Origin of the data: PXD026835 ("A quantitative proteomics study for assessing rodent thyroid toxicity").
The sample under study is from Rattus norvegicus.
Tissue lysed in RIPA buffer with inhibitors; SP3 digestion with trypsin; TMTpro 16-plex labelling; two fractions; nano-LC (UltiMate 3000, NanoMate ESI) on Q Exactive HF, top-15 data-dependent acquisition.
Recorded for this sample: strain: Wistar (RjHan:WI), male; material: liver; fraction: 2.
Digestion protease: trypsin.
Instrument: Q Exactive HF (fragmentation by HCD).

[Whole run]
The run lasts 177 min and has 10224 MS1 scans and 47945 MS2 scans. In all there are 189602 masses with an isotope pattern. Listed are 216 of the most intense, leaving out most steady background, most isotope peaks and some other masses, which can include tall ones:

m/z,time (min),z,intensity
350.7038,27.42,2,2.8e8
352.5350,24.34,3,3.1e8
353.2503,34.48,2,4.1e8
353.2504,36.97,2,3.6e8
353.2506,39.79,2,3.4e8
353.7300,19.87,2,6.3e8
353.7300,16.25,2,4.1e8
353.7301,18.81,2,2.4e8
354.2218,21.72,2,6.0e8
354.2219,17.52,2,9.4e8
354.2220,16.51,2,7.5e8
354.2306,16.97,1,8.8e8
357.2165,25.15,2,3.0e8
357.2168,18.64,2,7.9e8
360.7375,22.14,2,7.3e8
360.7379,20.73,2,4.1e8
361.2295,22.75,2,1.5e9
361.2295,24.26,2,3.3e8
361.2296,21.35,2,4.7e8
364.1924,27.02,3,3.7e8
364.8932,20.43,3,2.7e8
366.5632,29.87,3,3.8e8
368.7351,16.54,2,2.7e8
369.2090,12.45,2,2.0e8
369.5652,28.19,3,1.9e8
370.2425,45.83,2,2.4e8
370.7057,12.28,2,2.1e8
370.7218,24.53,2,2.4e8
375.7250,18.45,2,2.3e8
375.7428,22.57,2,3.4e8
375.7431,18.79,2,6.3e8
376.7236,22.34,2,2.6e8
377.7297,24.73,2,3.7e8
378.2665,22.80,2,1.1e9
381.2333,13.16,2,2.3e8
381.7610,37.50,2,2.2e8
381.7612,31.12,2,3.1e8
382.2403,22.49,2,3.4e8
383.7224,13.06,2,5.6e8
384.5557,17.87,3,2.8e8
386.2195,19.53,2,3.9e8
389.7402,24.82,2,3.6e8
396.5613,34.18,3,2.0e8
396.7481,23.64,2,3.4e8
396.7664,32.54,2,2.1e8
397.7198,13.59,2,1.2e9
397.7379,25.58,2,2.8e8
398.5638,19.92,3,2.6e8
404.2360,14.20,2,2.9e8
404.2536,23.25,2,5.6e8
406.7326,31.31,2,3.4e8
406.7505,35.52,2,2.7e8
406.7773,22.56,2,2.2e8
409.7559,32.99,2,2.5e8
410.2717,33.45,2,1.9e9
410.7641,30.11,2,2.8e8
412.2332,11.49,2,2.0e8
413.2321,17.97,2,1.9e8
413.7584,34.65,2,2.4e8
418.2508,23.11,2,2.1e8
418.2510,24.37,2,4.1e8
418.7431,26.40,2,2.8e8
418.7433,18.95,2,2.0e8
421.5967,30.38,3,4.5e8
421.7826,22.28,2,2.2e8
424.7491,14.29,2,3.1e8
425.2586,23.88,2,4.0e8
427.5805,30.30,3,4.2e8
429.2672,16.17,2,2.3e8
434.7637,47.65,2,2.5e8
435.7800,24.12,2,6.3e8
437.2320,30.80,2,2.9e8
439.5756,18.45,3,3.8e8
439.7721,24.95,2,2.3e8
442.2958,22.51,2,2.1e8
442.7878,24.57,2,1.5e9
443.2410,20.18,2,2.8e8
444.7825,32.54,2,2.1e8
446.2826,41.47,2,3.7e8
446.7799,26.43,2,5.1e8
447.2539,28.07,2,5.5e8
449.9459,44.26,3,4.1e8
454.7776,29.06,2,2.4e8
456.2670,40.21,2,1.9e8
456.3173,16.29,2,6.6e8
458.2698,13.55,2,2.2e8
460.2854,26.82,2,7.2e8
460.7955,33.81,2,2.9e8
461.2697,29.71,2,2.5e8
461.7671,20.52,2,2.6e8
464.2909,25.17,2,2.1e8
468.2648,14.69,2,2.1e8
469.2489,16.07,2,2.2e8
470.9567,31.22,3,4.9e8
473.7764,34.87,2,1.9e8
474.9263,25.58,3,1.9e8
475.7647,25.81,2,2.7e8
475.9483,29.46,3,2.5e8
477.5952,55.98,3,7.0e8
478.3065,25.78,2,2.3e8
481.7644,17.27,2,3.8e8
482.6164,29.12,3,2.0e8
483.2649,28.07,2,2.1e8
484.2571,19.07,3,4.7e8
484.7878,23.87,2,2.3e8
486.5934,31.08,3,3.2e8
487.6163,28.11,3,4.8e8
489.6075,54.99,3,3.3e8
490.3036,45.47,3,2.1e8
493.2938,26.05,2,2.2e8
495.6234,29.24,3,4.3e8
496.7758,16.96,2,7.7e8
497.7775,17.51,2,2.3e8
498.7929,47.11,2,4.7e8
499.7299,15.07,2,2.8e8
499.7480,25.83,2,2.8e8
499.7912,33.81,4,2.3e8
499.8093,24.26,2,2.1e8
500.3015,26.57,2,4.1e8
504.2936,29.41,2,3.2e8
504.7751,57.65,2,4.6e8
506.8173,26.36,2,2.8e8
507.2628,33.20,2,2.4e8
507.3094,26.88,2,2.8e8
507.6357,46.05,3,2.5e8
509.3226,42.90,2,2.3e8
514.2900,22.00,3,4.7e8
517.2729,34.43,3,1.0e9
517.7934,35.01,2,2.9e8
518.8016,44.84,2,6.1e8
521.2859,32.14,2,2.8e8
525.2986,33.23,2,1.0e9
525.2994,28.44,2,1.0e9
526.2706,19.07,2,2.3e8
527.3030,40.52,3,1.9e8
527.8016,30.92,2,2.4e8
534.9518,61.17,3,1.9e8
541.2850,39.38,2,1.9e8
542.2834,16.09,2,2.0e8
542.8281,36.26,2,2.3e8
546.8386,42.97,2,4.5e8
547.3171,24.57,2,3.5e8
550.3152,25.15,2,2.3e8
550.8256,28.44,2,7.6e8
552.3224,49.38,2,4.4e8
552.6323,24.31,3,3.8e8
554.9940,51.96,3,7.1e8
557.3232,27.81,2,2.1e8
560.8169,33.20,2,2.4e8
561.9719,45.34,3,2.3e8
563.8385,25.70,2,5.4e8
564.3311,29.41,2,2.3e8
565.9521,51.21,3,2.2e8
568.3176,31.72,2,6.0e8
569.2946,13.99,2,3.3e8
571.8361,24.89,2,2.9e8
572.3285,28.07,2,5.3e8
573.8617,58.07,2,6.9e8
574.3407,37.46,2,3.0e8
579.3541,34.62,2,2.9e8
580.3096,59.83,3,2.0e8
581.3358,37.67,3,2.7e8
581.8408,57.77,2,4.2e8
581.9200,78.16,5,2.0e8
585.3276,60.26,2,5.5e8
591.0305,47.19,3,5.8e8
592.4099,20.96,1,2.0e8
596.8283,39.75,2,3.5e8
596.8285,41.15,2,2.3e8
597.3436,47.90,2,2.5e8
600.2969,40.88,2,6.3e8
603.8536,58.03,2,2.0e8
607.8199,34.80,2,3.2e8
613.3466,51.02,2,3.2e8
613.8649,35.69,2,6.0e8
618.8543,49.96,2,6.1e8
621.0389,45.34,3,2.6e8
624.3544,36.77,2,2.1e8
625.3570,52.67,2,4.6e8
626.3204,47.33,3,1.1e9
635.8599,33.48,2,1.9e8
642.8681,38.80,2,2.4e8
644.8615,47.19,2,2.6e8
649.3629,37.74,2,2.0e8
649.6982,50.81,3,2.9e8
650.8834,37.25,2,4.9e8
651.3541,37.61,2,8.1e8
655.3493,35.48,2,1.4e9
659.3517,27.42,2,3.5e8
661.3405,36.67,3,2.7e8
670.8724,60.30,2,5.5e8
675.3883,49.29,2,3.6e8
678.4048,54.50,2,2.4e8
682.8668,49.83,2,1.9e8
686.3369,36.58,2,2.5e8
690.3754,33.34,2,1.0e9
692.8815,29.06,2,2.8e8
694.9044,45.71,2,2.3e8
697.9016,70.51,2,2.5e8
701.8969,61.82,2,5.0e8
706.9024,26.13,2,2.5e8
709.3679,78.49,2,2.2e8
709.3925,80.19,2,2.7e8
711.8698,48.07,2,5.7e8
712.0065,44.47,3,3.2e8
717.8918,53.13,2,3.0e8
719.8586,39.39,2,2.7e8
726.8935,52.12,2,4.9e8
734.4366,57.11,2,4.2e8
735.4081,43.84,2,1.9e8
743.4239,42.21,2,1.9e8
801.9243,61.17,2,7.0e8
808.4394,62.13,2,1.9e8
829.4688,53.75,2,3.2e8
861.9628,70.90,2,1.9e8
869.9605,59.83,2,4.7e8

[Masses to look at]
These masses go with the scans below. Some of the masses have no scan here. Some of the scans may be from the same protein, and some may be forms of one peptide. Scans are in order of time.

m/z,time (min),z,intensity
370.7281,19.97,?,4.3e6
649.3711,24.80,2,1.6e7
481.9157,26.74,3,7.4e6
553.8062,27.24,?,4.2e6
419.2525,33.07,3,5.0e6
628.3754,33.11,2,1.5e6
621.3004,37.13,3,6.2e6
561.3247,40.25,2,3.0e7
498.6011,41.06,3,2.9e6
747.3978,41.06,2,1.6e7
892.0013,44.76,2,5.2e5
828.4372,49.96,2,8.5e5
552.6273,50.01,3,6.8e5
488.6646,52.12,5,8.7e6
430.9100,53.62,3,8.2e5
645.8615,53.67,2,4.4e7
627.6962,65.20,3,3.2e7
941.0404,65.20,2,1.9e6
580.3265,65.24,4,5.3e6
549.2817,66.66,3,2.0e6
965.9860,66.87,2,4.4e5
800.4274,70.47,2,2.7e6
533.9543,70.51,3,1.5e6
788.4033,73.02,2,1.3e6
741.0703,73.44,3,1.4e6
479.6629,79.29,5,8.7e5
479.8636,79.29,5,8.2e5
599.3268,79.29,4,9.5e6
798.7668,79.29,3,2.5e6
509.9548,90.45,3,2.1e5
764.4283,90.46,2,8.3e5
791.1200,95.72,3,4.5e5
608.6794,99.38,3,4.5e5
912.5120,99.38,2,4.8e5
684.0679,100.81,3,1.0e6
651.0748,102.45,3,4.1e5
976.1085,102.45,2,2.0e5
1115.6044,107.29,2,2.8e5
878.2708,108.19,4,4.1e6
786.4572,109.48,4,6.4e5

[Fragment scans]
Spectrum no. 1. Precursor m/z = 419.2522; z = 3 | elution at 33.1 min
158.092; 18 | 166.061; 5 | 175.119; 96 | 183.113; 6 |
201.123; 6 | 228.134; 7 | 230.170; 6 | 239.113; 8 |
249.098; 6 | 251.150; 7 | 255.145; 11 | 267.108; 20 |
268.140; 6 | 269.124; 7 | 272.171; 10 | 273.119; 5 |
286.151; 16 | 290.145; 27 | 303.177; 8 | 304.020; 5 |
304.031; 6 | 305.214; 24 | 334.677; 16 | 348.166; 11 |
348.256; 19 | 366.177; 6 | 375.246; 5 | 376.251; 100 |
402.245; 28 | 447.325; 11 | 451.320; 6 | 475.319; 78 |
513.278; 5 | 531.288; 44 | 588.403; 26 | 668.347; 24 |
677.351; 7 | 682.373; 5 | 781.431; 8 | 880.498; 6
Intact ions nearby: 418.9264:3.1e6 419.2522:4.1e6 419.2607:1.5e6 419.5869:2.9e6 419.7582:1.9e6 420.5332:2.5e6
Peptide call: (+304.21)-AVIHEVQR
Probability: 95%
Competing matches: none found
Ion assignments:
- y1, 175.119
- y2, 303.177
- y3, 402.245
- y4, 531.288
- y5, 668.347
- y5²⁺, 334.677
- y6, 781.431
- y7, 880.498
- b1, 376.251
- b2, 475.319
- b3, 588.403
- y1-NH3, 158.092
- y2-NH3, 286.151
- y4-H2O, 513.278
- a1, 348.256
- a2, 447.325
- internal VQ, 228.134
- internal HE-CO, 239.113
- internal HE-H2O, 249.098
- internal IH, 251.150
- internal HE, 267.108
- internal HEV-H2O, 348.166
- internal HEV, 366.177
- tag ion, 305.214

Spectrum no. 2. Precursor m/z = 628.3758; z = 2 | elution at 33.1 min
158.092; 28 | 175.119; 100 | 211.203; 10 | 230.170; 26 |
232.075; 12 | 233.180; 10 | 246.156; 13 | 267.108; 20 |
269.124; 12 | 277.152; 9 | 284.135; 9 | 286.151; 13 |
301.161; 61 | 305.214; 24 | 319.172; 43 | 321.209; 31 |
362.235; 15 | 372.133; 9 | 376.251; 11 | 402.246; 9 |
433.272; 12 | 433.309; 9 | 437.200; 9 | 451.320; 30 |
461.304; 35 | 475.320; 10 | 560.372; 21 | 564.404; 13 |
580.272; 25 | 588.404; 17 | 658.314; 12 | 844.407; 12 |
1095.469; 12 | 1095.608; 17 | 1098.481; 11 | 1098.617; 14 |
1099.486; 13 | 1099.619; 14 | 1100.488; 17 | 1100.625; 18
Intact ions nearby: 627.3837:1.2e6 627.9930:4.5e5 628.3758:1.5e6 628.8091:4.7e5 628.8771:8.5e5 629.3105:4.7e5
The same neutral mass as scan 1, at another charge and at about the same time. Recurring here: that scan's b1, b2, b3, y1 and y3.
Peptide call: (+304.21)-AVIHEVQR
Probability: 90%
Competing matches: none found
Ion assignments:
- y1, 175.119
- y3, 402.246
- b1, 376.251
- b2, 475.320
- b3, 588.404
- y1-NH3, 158.092
- y2-NH3, 286.151
- tag ion, 305.214

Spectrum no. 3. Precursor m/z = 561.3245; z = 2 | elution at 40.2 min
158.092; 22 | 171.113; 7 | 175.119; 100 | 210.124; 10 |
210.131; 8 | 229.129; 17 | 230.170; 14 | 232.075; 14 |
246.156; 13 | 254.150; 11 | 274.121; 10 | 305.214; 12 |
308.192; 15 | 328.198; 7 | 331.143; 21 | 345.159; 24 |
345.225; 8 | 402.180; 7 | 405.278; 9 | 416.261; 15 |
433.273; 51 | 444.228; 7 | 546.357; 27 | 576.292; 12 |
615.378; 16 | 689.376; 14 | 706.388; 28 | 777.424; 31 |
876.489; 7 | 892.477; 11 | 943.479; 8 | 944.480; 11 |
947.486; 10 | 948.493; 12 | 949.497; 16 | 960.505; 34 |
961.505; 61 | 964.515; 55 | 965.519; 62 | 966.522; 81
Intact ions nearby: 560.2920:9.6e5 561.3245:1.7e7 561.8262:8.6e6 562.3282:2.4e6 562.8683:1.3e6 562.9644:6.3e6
Peptide call: (+304.21)-QLC(+57.02)AVAR
Probability: 99%
Competing matches: none found
Ion assignments:
- y1, 175.119
- y2, 246.156
- y3, 345.225
- y4, 416.261
- y5, 576.292
- y6, 689.376
- b1, 433.273
- b2, 546.357
- b3, 706.388
- b4, 777.424
- b5, 876.489
- y1-NH3, 158.092
- y2-NH3, 229.129
- y3-NH3, 328.198
- a1, 405.278
- internal AV, 171.113
- internal C(+57.02)A, 232.075
- internal LC(+57.02), 274.121
- internal C(+57.02)AV, 331.143
- internal LC(+57.02)A, 345.159
- internal C(+57.02)AVA, 402.180
- internal LC(+57.02)AV, 444.228
- tag ion, 305.214

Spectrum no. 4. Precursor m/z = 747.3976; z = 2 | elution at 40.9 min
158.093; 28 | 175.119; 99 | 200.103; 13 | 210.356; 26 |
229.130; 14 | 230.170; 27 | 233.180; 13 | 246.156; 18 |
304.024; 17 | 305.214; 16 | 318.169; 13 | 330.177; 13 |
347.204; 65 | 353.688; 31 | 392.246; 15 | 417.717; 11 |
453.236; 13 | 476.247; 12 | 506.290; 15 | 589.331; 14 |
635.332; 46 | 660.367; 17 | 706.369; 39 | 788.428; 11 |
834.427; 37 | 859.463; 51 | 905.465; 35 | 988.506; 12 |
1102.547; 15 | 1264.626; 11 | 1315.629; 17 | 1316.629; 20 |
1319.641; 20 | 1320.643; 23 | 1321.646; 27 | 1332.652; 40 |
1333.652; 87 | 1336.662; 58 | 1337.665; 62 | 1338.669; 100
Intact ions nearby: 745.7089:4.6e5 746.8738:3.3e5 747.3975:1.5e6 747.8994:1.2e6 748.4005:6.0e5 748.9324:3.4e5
Peptide call: (+304.21)-SNEAQAIETAR
Probability: 99%
Competing matches: none found
Ion assignments:
- y1, 175.119
- y2, 246.156
- y3, 347.204
- y4, 476.247
- y5, 589.331
- y6, 660.367
- y7, 788.428
- y8, 859.463
- y9, 988.506
- y10, 1102.547
- b1, 392.246
- b2, 506.290
- b3, 635.332
- b4, 706.369
- b5, 834.427
- b6, 905.465
- y1-NH3, 158.093
- y2-NH3, 229.130
- y3-NH3, 330.177
- internal AQ, 200.103
- tag ion, 305.214

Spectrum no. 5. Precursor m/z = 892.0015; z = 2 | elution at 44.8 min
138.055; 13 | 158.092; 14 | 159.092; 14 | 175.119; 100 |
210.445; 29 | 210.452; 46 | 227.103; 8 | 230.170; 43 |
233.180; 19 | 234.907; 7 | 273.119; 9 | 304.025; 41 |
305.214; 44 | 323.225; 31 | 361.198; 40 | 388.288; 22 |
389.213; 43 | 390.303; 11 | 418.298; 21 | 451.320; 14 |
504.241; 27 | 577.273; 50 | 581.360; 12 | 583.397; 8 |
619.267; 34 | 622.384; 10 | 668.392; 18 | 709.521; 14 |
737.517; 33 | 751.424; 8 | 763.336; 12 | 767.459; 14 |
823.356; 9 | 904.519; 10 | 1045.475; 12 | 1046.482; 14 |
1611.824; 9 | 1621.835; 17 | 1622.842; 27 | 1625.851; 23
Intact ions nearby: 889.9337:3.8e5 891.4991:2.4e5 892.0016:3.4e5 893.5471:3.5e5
Peptide call: (+304.21)-LYSVHQEGNK(+304.21)
Probability: 90%
Competing matches: none found
Ion assignments:
- y1, 451.320
- y3, 622.384
- y4, 751.424
- b1, 418.298
- b2, 581.360
- b3, 668.392
- b4, 767.459
- b5, 904.519
- a1, 390.303
- tag ion, 305.214

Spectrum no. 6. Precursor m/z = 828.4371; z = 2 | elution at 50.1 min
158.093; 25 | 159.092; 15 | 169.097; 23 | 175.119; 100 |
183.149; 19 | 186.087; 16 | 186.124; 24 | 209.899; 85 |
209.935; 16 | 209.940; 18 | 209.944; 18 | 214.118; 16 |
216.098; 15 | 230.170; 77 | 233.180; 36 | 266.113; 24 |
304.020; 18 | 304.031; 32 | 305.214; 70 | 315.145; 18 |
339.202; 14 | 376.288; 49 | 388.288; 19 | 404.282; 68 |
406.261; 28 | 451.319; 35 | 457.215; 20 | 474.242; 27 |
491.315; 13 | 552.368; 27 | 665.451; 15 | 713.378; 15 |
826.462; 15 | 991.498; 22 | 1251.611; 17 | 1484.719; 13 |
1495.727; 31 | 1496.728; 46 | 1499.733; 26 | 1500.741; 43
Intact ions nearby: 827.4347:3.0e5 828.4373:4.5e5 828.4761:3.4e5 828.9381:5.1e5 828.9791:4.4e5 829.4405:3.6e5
Peptide call: (+304.21)-TGYSLVQENGQR
Probability: 90%
Competing matches: none found
Ion assignments:
- y1, 175.119
- y4, 474.242
- b1, 406.261
- b4, 713.378
- b5, 826.462
- y1-NH3, 158.093
- y4-NH3, 457.215
- tag ion, 305.214

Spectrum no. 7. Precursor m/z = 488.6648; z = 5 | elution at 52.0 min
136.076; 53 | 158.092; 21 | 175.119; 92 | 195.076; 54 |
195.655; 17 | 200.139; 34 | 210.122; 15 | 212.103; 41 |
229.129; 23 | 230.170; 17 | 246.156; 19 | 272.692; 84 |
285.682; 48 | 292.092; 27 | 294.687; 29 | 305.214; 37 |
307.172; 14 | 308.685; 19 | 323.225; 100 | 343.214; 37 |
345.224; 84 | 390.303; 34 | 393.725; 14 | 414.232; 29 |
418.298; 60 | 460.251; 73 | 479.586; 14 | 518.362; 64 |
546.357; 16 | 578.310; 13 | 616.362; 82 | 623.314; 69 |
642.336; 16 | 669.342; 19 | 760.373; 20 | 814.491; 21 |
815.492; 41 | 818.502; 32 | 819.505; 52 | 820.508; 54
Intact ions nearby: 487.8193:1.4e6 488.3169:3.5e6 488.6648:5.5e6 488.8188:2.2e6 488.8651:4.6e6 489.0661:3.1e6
Peptide call: not identified

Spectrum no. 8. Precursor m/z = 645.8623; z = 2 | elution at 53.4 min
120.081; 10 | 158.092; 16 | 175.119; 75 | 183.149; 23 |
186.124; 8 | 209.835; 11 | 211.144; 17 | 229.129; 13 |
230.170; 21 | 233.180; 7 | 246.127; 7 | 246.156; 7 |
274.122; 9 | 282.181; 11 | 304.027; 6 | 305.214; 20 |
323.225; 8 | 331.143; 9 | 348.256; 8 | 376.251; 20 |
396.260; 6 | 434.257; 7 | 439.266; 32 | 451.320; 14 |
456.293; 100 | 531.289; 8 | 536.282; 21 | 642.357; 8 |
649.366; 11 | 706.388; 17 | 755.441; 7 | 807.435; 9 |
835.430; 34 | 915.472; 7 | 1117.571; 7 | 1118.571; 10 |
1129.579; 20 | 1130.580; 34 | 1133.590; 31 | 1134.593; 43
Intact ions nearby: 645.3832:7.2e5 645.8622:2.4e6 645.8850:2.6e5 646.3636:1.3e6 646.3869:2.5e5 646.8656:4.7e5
Peptide call: (+304.21)-AC(+57.02)LGEPLAR
Probability: 99%
Competing matches: none found
Ion assignments:
- y1, 175.119
- y2, 246.156
- y4, 456.293
- y6, 642.357
- y7, 755.441
- y8, 915.472
- b1, 376.251
- b2, 536.282
- b3, 649.366
- b4, 706.388
- b5, 835.430
- y1-NH3, 158.092
- y2-NH3, 229.129
- y4-NH3, 439.266
- a1, 348.256
- a5, 807.435
- internal PL-CO, 183.149
- internal PL, 211.144
- internal C(+57.02)L-CO, 246.127
- internal C(+57.02)L, 274.122
- internal PLA, 282.181
- internal C(+57.02)LG, 331.143
- tag ion, 305.214

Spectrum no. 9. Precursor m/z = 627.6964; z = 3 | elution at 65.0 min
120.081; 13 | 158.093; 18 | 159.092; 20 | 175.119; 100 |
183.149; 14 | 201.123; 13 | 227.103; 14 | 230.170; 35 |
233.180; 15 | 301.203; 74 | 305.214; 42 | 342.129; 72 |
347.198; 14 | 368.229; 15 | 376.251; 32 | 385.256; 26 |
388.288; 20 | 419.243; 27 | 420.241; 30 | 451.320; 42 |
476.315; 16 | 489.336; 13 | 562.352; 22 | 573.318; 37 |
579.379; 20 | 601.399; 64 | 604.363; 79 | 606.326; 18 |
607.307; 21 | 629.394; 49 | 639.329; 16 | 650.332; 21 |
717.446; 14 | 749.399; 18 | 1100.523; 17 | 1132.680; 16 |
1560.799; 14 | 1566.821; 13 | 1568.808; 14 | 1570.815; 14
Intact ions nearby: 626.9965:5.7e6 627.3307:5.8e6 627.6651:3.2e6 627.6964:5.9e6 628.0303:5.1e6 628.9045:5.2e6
Peptide call: (+304.21)-DETVWEK(+304.21)PLR
Probability: 99%
Competing matches: none found
Ion assignments:
- y1, 175.119
- y3, 385.256
- y6, 1132.680
- b1, 420.241
- b3, 650.332
- b4, 749.399
- y1-NH3, 158.093
- y3-NH3, 368.229
- immonium W, 159.092
- tag ion, 305.214

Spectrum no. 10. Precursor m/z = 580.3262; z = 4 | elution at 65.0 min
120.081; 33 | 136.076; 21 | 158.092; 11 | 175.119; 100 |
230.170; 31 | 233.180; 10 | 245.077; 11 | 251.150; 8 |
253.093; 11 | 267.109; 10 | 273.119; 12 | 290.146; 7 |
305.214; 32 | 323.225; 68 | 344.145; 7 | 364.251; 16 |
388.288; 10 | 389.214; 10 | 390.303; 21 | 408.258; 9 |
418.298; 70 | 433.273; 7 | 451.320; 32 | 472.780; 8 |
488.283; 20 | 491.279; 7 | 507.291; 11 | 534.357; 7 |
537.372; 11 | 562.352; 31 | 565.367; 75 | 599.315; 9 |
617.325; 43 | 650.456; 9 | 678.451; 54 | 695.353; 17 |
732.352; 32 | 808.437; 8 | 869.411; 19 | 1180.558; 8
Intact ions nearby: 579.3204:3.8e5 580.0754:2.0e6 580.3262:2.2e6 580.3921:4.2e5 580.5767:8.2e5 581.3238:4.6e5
Peptide call: no reliable match

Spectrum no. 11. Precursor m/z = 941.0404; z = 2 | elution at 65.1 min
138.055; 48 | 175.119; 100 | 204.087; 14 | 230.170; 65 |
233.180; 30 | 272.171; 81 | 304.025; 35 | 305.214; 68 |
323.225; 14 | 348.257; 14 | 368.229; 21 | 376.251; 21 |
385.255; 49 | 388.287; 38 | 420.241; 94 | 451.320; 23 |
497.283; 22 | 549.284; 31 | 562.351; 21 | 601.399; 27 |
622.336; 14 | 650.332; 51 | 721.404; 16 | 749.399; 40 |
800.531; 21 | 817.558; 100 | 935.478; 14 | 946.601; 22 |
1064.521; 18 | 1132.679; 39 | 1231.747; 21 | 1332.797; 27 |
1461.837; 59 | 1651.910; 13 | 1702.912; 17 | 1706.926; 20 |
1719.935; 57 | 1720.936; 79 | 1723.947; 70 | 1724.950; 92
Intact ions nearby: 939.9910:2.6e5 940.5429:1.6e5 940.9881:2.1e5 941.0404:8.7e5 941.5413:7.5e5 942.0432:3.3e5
Same neutral mass as scan 9, in a different charge state and at about the same time. Recurring here: scan 9's b1, b3, b4, y1, y3 and y6.
Peptide call: (+304.21)-DETVWEK(+304.21)PLR
Probability: 99%
Competing matches: none found
Ion assignments:
- y1, 175.119
- y3, 385.255
- y4, 817.558
- y5, 946.601
- y6, 1132.679
- y7, 1231.747
- y8, 1332.797
- y9, 1461.837
- b1, 420.241
- b2, 549.284
- b3, 650.332
- b4, 749.399
- b5, 935.478
- b6, 1064.521
- y3-NH3, 368.229
- y4-NH3, 800.531
- a3, 622.336
- a4, 721.404
- internal EK(+304.21), 562.351
- tag ion, 305.214

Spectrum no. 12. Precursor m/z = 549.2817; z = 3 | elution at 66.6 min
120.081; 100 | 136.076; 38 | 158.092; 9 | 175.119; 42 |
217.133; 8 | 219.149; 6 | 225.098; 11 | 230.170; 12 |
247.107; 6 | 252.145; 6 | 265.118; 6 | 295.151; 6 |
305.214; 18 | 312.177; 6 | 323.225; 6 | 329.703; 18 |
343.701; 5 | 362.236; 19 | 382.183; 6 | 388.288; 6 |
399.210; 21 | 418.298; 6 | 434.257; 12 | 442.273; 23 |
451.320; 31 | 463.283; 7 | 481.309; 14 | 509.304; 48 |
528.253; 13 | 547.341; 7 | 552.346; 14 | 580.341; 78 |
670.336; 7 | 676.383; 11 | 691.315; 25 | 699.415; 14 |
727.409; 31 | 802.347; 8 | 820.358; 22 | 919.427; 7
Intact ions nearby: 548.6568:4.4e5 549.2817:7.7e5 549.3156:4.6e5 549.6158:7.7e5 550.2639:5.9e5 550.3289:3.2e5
Peptide call: (+304.21)-GFAFVEYESHR
Probability: 99%
Competing matches: none found
Ion assignments:
- y1, 175.119
- y2, 312.177
- y3, 399.210
- y4, 528.253
- y5, 691.315
- y6, 820.358
- y7, 919.427
- b1, 362.236
- b2, 509.304
- b3, 580.341
- b4, 727.409
- y1-NH3, 158.092
- y2-NH3, 295.151
- y3-NH3, 382.183
- y6-H2O, 802.347
- a2, 481.309
- a3, 552.346
- a4, 699.415
- internal SH, 225.098
- immonium F, 120.081
- immonium Y, 136.076
- tag ion, 305.214

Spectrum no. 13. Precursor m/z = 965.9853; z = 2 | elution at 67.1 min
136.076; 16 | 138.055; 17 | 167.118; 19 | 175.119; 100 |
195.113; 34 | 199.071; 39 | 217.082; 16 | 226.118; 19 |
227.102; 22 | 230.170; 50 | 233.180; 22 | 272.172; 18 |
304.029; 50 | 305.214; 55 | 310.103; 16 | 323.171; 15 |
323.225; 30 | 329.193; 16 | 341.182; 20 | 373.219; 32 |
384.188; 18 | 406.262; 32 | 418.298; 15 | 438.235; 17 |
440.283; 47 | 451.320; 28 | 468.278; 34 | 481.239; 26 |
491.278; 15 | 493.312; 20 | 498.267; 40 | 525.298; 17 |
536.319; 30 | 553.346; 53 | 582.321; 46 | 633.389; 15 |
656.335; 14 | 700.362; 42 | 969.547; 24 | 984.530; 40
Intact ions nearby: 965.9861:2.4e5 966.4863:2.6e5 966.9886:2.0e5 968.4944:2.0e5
Peptide call: (+304.21)-YGGPPPGWDTTPPER
Probability: 90%
Competing matches: none found
Ion assignments:
- y1, 175.119
- y4, 498.267
- y6, 700.362
- b1, 468.278
- b2, 525.298
- b3, 582.321
- y3-NH3, 384.188
- y4-NH3, 481.239
- a1, 440.283
- immonium Y, 136.076
- tag ion, 305.214

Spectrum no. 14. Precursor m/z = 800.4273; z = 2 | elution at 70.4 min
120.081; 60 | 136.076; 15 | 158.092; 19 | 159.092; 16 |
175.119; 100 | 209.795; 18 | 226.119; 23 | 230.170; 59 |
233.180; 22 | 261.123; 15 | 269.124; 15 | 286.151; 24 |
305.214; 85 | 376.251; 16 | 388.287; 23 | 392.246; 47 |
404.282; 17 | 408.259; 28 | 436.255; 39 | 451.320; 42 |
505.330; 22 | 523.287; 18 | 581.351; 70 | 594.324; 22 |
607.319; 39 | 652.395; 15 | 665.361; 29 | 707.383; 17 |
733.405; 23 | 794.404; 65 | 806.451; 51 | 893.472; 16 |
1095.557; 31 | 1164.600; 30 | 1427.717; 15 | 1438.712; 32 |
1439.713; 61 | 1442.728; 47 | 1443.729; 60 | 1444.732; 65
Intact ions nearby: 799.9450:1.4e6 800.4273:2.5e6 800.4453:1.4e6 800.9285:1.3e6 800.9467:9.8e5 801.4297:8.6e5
Peptide call: (+304.21)-MSAAEVGTFVQR
Probability: 99%
Competing matches: none found
Ion assignments:
- y1, 175.119
- y6, 707.383
- y7, 806.451
- y11, 1164.600
- b1, 436.255
- b2, 523.287
- b3, 594.324
- b4, 665.361
- b5, 794.404
- b6, 893.472
- y1-NH3, 158.092
- y2-NH3, 286.151
- a1, 408.259
- immonium F, 120.081
- tag ion, 305.214

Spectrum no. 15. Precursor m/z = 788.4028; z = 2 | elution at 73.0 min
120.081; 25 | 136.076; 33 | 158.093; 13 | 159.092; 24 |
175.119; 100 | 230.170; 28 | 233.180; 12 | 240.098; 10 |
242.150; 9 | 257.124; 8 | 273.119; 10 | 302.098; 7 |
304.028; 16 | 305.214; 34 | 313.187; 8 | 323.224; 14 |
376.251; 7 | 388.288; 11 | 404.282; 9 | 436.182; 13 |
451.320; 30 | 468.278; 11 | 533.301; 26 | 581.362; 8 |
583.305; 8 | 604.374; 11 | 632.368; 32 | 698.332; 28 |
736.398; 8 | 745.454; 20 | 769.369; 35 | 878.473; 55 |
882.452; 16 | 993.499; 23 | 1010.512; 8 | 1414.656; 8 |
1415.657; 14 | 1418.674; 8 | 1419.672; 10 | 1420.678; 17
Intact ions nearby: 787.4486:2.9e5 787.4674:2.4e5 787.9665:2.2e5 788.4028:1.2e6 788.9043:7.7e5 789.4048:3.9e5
Peptide call: (+304.21)-YDDAIQLYDR
Probability: 99%
Competing matches: none found
Ion assignments:
- y1, 175.119
- y7, 878.473
- y8, 993.499
- b1, 468.278
- b2, 583.305
- b3, 698.332
- b4, 769.369
- b5, 882.452
- b6, 1010.512
- y1-NH3, 158.093
- y2-NH3, 273.119
- y3-NH3, 436.182
- internal IQ, 242.150
- internal DDA, 302.098
- internal AIQ, 313.187
- immonium Y, 136.076
- tag ion, 305.214

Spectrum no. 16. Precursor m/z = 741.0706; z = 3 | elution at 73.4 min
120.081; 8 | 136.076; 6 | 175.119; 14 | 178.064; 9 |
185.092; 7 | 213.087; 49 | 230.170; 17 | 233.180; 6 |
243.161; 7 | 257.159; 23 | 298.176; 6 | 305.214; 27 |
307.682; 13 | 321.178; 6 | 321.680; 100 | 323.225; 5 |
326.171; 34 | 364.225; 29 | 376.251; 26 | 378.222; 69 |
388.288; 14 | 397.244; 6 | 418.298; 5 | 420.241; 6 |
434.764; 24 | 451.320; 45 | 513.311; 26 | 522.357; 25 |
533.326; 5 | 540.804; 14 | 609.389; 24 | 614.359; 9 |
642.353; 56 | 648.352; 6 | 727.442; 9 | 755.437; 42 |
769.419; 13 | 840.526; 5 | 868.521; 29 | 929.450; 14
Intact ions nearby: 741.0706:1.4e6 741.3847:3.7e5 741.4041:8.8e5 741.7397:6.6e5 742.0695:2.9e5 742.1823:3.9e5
Peptide call: (+304.21)-AHEILPDLVC(+57.02)C(+57.02)SAK(+304.21)
Probability: 99%
Competing matches: none found
Ion assignments:
- y1, 451.320
- y2, 522.357
- y3, 609.389
- y4, 769.419
- y5, 929.450
- b1, 376.251
- b2, 513.311
- b2²⁺, 257.159
- b3, 642.353
- b3²⁺, 321.680
- b4, 755.437
- b4²⁺, 378.222
- b5, 868.521
- b5²⁺, 434.764
- b7²⁺, 540.804
- a3, 614.359
- a4, 727.442
- a5, 840.526
- internal PD-CO, 185.092
- internal PD, 213.087
- internal LPD, 326.171
- tag ion, 305.214

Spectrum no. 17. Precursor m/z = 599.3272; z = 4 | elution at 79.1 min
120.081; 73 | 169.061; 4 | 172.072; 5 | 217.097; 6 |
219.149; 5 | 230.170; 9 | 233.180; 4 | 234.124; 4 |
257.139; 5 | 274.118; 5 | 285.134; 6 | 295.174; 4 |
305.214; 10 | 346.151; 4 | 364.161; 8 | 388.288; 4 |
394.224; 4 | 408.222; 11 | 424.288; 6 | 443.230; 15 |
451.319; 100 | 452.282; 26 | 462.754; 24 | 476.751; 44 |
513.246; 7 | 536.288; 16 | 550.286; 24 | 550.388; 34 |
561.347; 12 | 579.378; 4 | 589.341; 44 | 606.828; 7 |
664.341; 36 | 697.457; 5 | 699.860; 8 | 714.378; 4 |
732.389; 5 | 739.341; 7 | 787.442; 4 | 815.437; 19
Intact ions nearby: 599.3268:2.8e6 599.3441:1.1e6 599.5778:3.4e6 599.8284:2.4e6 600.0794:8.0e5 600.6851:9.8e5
Peptide call: (+304.21)-FHPEHFLDAQGNFVK(+304.21)
Probability: 99%
Competing matches: none found
Ion assignments:
- y1, 451.319
- y2, 550.388
- y3, 697.457
- b1, 452.282
- b2, 589.341
- b2²⁺, 295.174
- b4, 815.437
- b4²⁺, 408.222
- b5²⁺, 476.751
- b6²⁺, 550.286
- b7²⁺, 606.828
- b8²⁺, 664.341
- b8³⁺, 443.230
- b9²⁺, 699.860
- a1, 424.288
- a2, 561.347
- a4, 787.442
- internal GN, 172.072
- internal HF-CO, 257.139
- internal HF, 285.134
- internal HPE-H2O, 346.151
- internal HPE, 364.161
- internal HFLD, 513.246
- internal PEHFLD, 739.341
- immonium F, 120.081
- tag ion, 305.214

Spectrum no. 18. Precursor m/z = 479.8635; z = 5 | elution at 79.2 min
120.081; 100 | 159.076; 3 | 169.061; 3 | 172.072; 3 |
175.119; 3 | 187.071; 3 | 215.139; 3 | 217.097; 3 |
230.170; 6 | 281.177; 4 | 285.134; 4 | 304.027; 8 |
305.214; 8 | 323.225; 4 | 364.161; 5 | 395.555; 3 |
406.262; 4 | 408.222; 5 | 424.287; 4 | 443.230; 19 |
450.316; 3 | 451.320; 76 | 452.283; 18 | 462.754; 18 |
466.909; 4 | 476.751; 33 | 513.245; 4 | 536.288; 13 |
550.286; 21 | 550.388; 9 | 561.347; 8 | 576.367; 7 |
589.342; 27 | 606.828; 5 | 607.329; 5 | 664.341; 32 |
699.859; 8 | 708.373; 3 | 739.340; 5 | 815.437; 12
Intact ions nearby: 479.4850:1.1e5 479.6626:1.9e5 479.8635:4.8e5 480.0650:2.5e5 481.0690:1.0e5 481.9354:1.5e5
Peptide call: (+304.21)-FHPEHFLDAQGNFVK(+304.21) at M+1
Probability: 99%
Competing matches: none found
Ion assignments:
- y1, 451.320
- y2, 550.388
- b1, 452.283
- b2, 589.342
- b4, 815.437
- b4²⁺, 408.222
- b5²⁺, 476.751
- b6²⁺, 550.286
- b7²⁺, 606.828
- b8²⁺, 664.341
- b8³⁺, 443.230
- b9²⁺, 699.859
- b9³⁺, 466.909
- a1, 424.287
- a2, 561.347
- internal DA-CO, 159.076
- internal GN, 172.072
- internal DA, 187.071
- internal HF, 285.134
- internal HPE, 364.161
- internal HFLD, 513.245
- internal PEHFLD, 739.340
- immonium F, 120.081
- tag ion, 305.214
- b7²⁺ isotope, 607.329

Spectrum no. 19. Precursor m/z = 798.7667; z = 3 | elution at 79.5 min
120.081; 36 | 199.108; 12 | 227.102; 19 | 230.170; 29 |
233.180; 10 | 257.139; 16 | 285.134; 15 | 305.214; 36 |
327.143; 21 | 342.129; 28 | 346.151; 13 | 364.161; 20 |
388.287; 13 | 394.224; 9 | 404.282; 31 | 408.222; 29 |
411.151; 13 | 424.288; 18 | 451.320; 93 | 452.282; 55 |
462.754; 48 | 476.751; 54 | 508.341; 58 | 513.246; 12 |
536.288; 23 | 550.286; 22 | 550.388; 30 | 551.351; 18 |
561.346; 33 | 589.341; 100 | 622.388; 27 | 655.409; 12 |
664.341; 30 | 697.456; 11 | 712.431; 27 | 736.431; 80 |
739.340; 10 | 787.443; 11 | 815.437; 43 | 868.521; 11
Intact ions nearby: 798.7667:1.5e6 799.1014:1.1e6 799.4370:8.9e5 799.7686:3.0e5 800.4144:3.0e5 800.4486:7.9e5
Same neutral mass as scan 17, at another charge and at about the same time. Shared peaks include scan 17's b4, b4²⁺, b5²⁺, b6²⁺, b8²⁺, y1, y2 and y3.
Peptide call: (+304.21)-FHPEHFLDAQGNFVK(+304.21)
Probability: 99%
Competing matches: none found
Ion assignments:
- y1, 451.320
- y2, 550.388
- y3, 697.456
- y5, 868.521
- b1, 452.282
- b2, 589.341
- b4, 815.437
- b4²⁺, 408.222
- b5²⁺, 476.751
- b6²⁺, 550.286
- b8²⁺, 664.341
- a1, 424.288
- a2, 561.346
- a4, 787.443
- internal PE-CO, 199.108
- internal PE, 227.102
- internal HF-CO, 257.139
- internal HF, 285.134
- internal HPE-H2O, 346.151
- internal HPE, 364.161
- internal HFLD, 513.246
- internal PEHFLD, 739.340
- immonium F, 120.081
- tag ion, 305.214

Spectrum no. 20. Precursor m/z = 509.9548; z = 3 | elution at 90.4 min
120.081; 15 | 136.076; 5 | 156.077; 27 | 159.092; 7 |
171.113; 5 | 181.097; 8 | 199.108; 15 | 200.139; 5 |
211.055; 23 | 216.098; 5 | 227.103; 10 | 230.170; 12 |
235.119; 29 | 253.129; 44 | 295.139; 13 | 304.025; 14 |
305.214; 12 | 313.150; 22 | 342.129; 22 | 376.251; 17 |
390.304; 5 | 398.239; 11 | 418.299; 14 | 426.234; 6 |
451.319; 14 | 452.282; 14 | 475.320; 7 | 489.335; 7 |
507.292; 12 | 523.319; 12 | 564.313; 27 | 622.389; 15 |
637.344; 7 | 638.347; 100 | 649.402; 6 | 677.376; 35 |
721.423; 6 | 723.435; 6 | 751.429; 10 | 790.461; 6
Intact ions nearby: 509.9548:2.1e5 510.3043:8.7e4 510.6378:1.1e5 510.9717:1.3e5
Peptide call: (+304.21)-FADIVPTNIPH
Probability: 99%
Competing matches: none found
Ion assignments:
- y1, 156.077
- y2, 253.129
- b1, 452.282
- b2, 523.319
- b3, 638.347
- b4, 751.429
- y2-H2O, 235.119
- a4, 723.435
- internal PTN-H2O, 295.139
- internal PTN, 313.150
- internal PTNI, 426.234
- immonium F, 120.081
- tag ion, 305.214

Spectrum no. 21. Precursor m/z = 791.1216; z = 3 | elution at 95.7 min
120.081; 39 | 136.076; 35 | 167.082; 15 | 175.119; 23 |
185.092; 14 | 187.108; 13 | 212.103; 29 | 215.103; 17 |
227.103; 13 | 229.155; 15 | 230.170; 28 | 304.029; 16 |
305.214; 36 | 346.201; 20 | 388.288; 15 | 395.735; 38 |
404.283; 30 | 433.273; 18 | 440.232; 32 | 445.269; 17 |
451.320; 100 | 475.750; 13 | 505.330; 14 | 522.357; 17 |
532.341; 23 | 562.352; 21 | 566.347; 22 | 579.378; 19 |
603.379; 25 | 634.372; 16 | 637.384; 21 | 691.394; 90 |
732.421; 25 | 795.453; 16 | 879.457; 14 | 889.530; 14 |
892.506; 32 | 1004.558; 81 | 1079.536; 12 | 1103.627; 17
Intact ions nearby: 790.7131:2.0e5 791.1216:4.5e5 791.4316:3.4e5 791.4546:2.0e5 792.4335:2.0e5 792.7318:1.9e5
Peptide call: (+304.21)-VTEGVVDVIVYPSAADK(+304.21) at M+1
Probability: 99%
Competing matches: none found
Ion assignments:
- y1, 451.320
- y2, 566.347
- y3, 637.384
- y5, 795.453
- y6, 892.506
- b1, 404.283
- b2, 505.330
- b3, 634.372
- b4, 691.394
- b6, 889.530
- b7, 1004.558
- b8, 1103.627
- y4-NH3²⁺, 346.201
- internal PS-H2O, 167.082
- internal PS, 185.092
- internal VD-CO, 187.108
- internal VD, 215.103
- immonium Y, 136.076
- tag ion, 305.214

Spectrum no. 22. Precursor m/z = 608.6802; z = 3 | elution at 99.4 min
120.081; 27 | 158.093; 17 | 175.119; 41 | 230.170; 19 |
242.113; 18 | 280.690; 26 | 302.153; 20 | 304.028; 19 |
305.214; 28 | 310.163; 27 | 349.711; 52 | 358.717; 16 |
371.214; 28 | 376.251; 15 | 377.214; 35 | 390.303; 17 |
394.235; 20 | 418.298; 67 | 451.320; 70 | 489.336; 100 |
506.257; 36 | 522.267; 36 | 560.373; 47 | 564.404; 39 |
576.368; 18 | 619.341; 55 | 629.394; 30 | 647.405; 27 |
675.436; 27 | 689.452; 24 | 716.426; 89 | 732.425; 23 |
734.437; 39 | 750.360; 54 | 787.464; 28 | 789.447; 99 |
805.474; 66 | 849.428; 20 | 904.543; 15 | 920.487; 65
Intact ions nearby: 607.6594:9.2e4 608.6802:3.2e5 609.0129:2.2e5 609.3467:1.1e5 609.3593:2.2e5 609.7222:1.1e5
Peptide call: (+304.21)-IAASSAVMGLIETTR
Probability: 99%
Competing matches: none found
Ion assignments:
- y1, 175.119
- y3, 377.214
- y4, 506.257
- y5, 619.341
- y6, 732.425
- y7, 789.447
- y8, 920.487
- b1, 418.298
- b2, 489.336
- b3, 560.373
- b4, 647.405
- b5, 734.437
- b6, 805.474
- b7, 904.543
- y1-NH3, 158.093
- b4-H2O, 629.394
- b5-H2O, 716.426
- b6-H2O, 787.464
- a1, 390.303
- internal AVM, 302.153
- tag ion, 305.214

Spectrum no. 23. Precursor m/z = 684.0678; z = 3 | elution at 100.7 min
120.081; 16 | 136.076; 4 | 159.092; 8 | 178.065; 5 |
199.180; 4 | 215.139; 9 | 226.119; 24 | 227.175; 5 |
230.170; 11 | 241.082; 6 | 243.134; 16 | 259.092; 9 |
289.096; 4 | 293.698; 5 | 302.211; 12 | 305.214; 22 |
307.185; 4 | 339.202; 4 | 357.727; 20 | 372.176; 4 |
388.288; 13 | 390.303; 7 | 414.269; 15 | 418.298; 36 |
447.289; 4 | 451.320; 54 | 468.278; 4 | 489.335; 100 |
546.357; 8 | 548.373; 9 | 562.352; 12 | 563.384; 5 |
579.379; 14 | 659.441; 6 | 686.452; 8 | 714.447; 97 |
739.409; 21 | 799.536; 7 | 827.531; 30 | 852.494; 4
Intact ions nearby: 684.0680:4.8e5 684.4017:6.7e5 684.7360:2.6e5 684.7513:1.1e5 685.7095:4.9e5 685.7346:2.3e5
Peptide call: (+304.21)-LAPQILEEIC(+57.02)QK(+304.21)
Probability: 99%
Competing matches: none found
Ion assignments:
- y1, 451.320
- y2, 579.379
- y3, 739.409
- y4, 852.494
- b1, 418.298
- b2, 489.335
- b4, 714.447
- b5, 827.531
- y2-NH3, 562.352
- a1, 390.303
- a4, 686.452
- a5, 799.536
- internal IL-CO, 199.180
- internal LE-CO, 215.139
- internal PQ, 226.119
- internal IL, 227.175
- internal EE-H2O, 241.082
- internal LE, 243.134
- internal EE, 259.092
- internal C(+57.02)Q, 289.096
- internal PQI, 339.202
- internal LEE, 372.176
- tag ion, 305.214

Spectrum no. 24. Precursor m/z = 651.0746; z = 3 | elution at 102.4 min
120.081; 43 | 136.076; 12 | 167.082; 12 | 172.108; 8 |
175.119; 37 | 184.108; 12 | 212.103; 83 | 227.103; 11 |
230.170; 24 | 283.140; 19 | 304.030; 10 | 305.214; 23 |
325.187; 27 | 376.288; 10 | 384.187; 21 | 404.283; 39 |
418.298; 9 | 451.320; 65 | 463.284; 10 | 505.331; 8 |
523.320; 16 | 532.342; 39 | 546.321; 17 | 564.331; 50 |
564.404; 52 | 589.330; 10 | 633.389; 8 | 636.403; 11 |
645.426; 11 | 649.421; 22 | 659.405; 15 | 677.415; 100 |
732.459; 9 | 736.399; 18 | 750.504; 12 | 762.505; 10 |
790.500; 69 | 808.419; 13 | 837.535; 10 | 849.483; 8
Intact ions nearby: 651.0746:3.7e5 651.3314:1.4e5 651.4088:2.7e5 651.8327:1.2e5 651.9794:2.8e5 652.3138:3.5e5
Peptide call: (+304.21)-GTTLIPNLSSVLK(+304.21)
Probability: 99%
Competing matches: none found
Ion assignments:
- y1, 451.320
- y2, 564.404
- y4, 750.504
- y5, 837.535
- b2, 463.284
- b3, 564.331
- b4, 677.415
- b5, 790.500
- b3-H2O, 546.321
- b4-H2O, 659.405
- a4, 649.421
- a5, 762.505
- internal PN-CO, 184.108
- internal PN, 212.103
- internal IPN, 325.187
- tag ion, 305.214

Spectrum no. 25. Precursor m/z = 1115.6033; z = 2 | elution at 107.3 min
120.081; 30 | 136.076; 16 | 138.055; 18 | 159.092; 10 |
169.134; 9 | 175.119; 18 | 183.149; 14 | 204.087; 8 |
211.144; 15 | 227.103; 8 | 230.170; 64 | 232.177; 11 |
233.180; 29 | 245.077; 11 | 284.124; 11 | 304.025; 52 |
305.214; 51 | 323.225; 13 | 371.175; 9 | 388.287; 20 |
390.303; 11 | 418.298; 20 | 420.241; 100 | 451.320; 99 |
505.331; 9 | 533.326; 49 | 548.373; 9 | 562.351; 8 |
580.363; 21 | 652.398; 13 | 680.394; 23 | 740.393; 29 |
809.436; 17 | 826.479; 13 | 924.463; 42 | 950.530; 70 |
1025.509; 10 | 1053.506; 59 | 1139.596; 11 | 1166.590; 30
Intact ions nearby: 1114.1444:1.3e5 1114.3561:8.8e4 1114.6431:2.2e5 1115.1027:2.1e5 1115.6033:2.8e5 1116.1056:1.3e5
Peptide call: (+304.21)-DLFEDELIPLC(+57.02)EK(+304.21) at M+1
Probability: 99%
Competing matches: none found
Ion assignments:
- y1, 451.320
- y2, 580.363
- y3, 740.393
- y5, 950.530
- b1, 420.241
- b2, 533.326
- b3, 680.394
- b4, 809.436
- b5, 924.463
- b6, 1053.506
- b7, 1166.590
- y2-H2O, 562.351
- a2, 505.331
- a3, 652.398
- a6, 1025.509
- internal IP-CO, 183.149
- internal IP, 211.144
- internal ED, 245.077
- internal PLC(+57.02), 371.175
- immonium F, 120.081
- tag ion, 305.214

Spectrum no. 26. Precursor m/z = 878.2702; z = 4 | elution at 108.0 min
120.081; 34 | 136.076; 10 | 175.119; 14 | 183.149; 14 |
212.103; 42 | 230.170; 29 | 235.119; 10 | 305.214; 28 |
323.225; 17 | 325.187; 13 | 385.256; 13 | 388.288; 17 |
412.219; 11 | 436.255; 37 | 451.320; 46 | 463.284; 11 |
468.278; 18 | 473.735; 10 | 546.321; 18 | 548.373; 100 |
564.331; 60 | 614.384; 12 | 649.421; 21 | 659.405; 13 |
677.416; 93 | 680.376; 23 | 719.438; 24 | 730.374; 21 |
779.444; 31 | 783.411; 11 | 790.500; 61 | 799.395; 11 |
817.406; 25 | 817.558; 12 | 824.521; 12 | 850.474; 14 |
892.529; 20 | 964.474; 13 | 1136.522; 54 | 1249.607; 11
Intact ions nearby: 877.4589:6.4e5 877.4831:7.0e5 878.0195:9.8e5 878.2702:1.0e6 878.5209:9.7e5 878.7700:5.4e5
Peptide call: (+304.21)-GTTLIPNLSSVLK(+304.21)DETVWEK(+304.21)PLR at M+1
Probability: 90%
Competing matches: none found
Ion assignments:
- y1, 175.119
- y3, 385.256
- y4, 817.558
- b2, 463.284
- b3, 564.331
- b4, 677.416
- b5, 790.500
- b3-H2O, 546.321
- b4-H2O, 659.405
- a4, 649.421
- internal IPN, 325.187
- internal PNLS, 412.219
- tag ion, 305.214

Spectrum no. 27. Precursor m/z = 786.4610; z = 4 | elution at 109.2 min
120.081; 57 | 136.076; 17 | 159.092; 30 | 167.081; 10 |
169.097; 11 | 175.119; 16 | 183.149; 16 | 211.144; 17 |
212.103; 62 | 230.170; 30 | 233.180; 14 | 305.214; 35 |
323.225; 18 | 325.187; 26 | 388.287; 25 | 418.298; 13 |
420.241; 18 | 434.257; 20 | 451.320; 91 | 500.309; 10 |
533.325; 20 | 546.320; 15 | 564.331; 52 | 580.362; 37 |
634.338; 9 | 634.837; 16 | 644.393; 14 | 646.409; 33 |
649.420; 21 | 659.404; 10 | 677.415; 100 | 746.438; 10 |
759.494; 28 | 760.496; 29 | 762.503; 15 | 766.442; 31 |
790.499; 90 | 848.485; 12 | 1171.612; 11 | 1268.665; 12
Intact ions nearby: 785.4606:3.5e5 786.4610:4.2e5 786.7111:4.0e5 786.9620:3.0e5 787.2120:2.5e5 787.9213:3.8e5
Compared with scan 24, the neutral mass is about 1191.61 Da heavier. Shared peaks include scan 24's b3, b4, b5 and y1.
Peptide call: (+304.21)-GTTLIPNLSSVLK(+304.21)DETVWEK(+304.21)
Probability: 90%
Competing matches: none found
Ion assignments:
- y1, 451.320
- y2, 580.362
- y3, 766.442
- b3, 564.331
- b4, 677.415
- b5, 790.499
- y4-NH3, 848.485
- b3-H2O, 546.320
- b4-H2O, 659.404
- a4, 649.420
- a5, 762.503
- internal IP-CO, 183.149
- internal IP, 211.144
- internal PN, 212.103
- internal IPN, 325.187
- immonium W, 159.092
- tag ion, 305.214

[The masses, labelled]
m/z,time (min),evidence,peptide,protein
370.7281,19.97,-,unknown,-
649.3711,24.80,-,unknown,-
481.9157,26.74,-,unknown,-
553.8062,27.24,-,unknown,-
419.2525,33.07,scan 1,(+304.21)-AVIHEVQR,Cyp2d26 (or a close relative)
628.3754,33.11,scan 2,(+304.21)-AVIHEVQR,Cyp2d26 (or a close relative)
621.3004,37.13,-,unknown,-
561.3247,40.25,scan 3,(+304.21)-QLC(+57.02)AVAR,Cyp2d26
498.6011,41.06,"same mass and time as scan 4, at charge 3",(+304.21)-SNEAQAIETAR,Ube2n
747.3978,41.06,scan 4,(+304.21)-SNEAQAIETAR,Ube2n
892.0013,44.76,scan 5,(+304.21)-LYSVHQEGNK(+304.21),Cct8
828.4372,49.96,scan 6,(+304.21)-TGYSLVQENGQR,A1cf
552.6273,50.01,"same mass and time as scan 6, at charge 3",(+304.21)-TGYSLVQENGQR,A1cf
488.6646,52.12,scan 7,unknown,-
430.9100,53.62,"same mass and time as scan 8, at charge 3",(+304.21)-AC(+57.02)LGEPLAR,Cyp2d26 (or a close relative)
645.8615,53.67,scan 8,(+304.21)-AC(+57.02)LGEPLAR,Cyp2d26 (or a close relative)
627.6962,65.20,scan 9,(+304.21)-DETVWEK(+304.21)PLR,Cyp2d26 (or a close relative)
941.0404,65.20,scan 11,(+304.21)-DETVWEK(+304.21)PLR,Cyp2d26 (or a close relative)
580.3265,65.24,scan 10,unknown,-
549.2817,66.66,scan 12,(+304.21)-GFAFVEYESHR,A1cf (or a close relative)
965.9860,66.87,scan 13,(+304.21)-YGGPPPGWDTTPPER,A1cf
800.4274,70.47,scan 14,(+304.21)-MSAAEVGTFVQR,Echdc2
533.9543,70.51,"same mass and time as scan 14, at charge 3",(+304.21)-MSAAEVGTFVQR,Echdc2
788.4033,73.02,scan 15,(+304.21)-YDDAIQLYDR,Emc2
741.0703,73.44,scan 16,(+304.21)-AHEILPDLVC(+57.02)C(+57.02)SAK(+304.21),Cct8
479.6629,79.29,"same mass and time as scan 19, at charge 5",(+304.21)-FHPEHFLDAQGNFVK(+304.21),Cyp2d26 (or a close relative)
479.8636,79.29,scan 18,(+304.21)-FHPEHFLDAQGNFVK(+304.21) at M+1,Cyp2d26 (or a close relative)
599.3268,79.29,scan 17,(+304.21)-FHPEHFLDAQGNFVK(+304.21),Cyp2d26 (or a close relative)
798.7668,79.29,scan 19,(+304.21)-FHPEHFLDAQGNFVK(+304.21),Cyp2d26 (or a close relative)
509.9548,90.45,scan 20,(+304.21)-FADIVPTNIPH,Cyp2d26
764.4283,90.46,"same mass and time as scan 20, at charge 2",(+304.21)-FADIVPTNIPH,Cyp2d26
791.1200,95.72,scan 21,(+304.21)-VTEGVVDVIVYPSAADK(+304.21) at M+1,A1cf
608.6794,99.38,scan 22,(+304.21)-IAASSAVMGLIETTR,Echdc2
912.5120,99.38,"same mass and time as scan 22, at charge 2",(+304.21)-IAASSAVMGLIETTR,Echdc2
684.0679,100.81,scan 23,(+304.21)-LAPQILEEIC(+57.02)QK(+304.21),A1cf
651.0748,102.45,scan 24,(+304.21)-GTTLIPNLSSVLK(+304.21),Cyp2d26 (or a close relative)
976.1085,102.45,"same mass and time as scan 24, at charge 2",(+304.21)-GTTLIPNLSSVLK(+304.21),Cyp2d26 (or a close relative)
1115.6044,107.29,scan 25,(+304.21)-DLFEDELIPLC(+57.02)EK(+304.21) at M+1,A1cf
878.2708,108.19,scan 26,(+304.21)-GTTLIPNLSSVLK(+304.21)DETVWEK(+304.21)PLR at M+1,Cyp2d26 (or a close relative)
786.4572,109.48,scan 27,(+304.21)-GTTLIPNLSSVLK(+304.21)DETVWEK(+304.21),Cyp2d26 (or a close relative)

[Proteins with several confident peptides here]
- Scans 1, 2, 3, 8, 9, 11, 17, 18, 19, 20, 24, 26 and 27: 9 peptides of Cytochrome P450 2D26 (Cyp2d26, P10634). These scans cover residues 361-379, 395-432, 445-453 and 494-500 of its 500 residues. 7 of the peptides could also come from a close relative.
- Scans 5 and 16: 2 peptides of T-complex protein 1 subunit theta (Cct8, D4ACB8). These scans cover residues 139-152 and 467-476 of its 548 residues.
- Scans 6, 12, 13, 21, 23 and 25: 6 peptides of APOBEC1 complementation factor (A1cf, Q923K9). These scans cover residues 27-38, 40-54, 66-78, 159-175, 180-190 and 445-456 of its 594 residues. 1 of the peptides could also come from a close relative.
- Scans 14 and 22: 2 peptides of Enoyl Coenzyme A hydratase domain containing 2 (Predicted), isoform CRA_a (Echdc2, A6JYU2). These scans cover residues 106-117 and 155-169 of its 296 residues.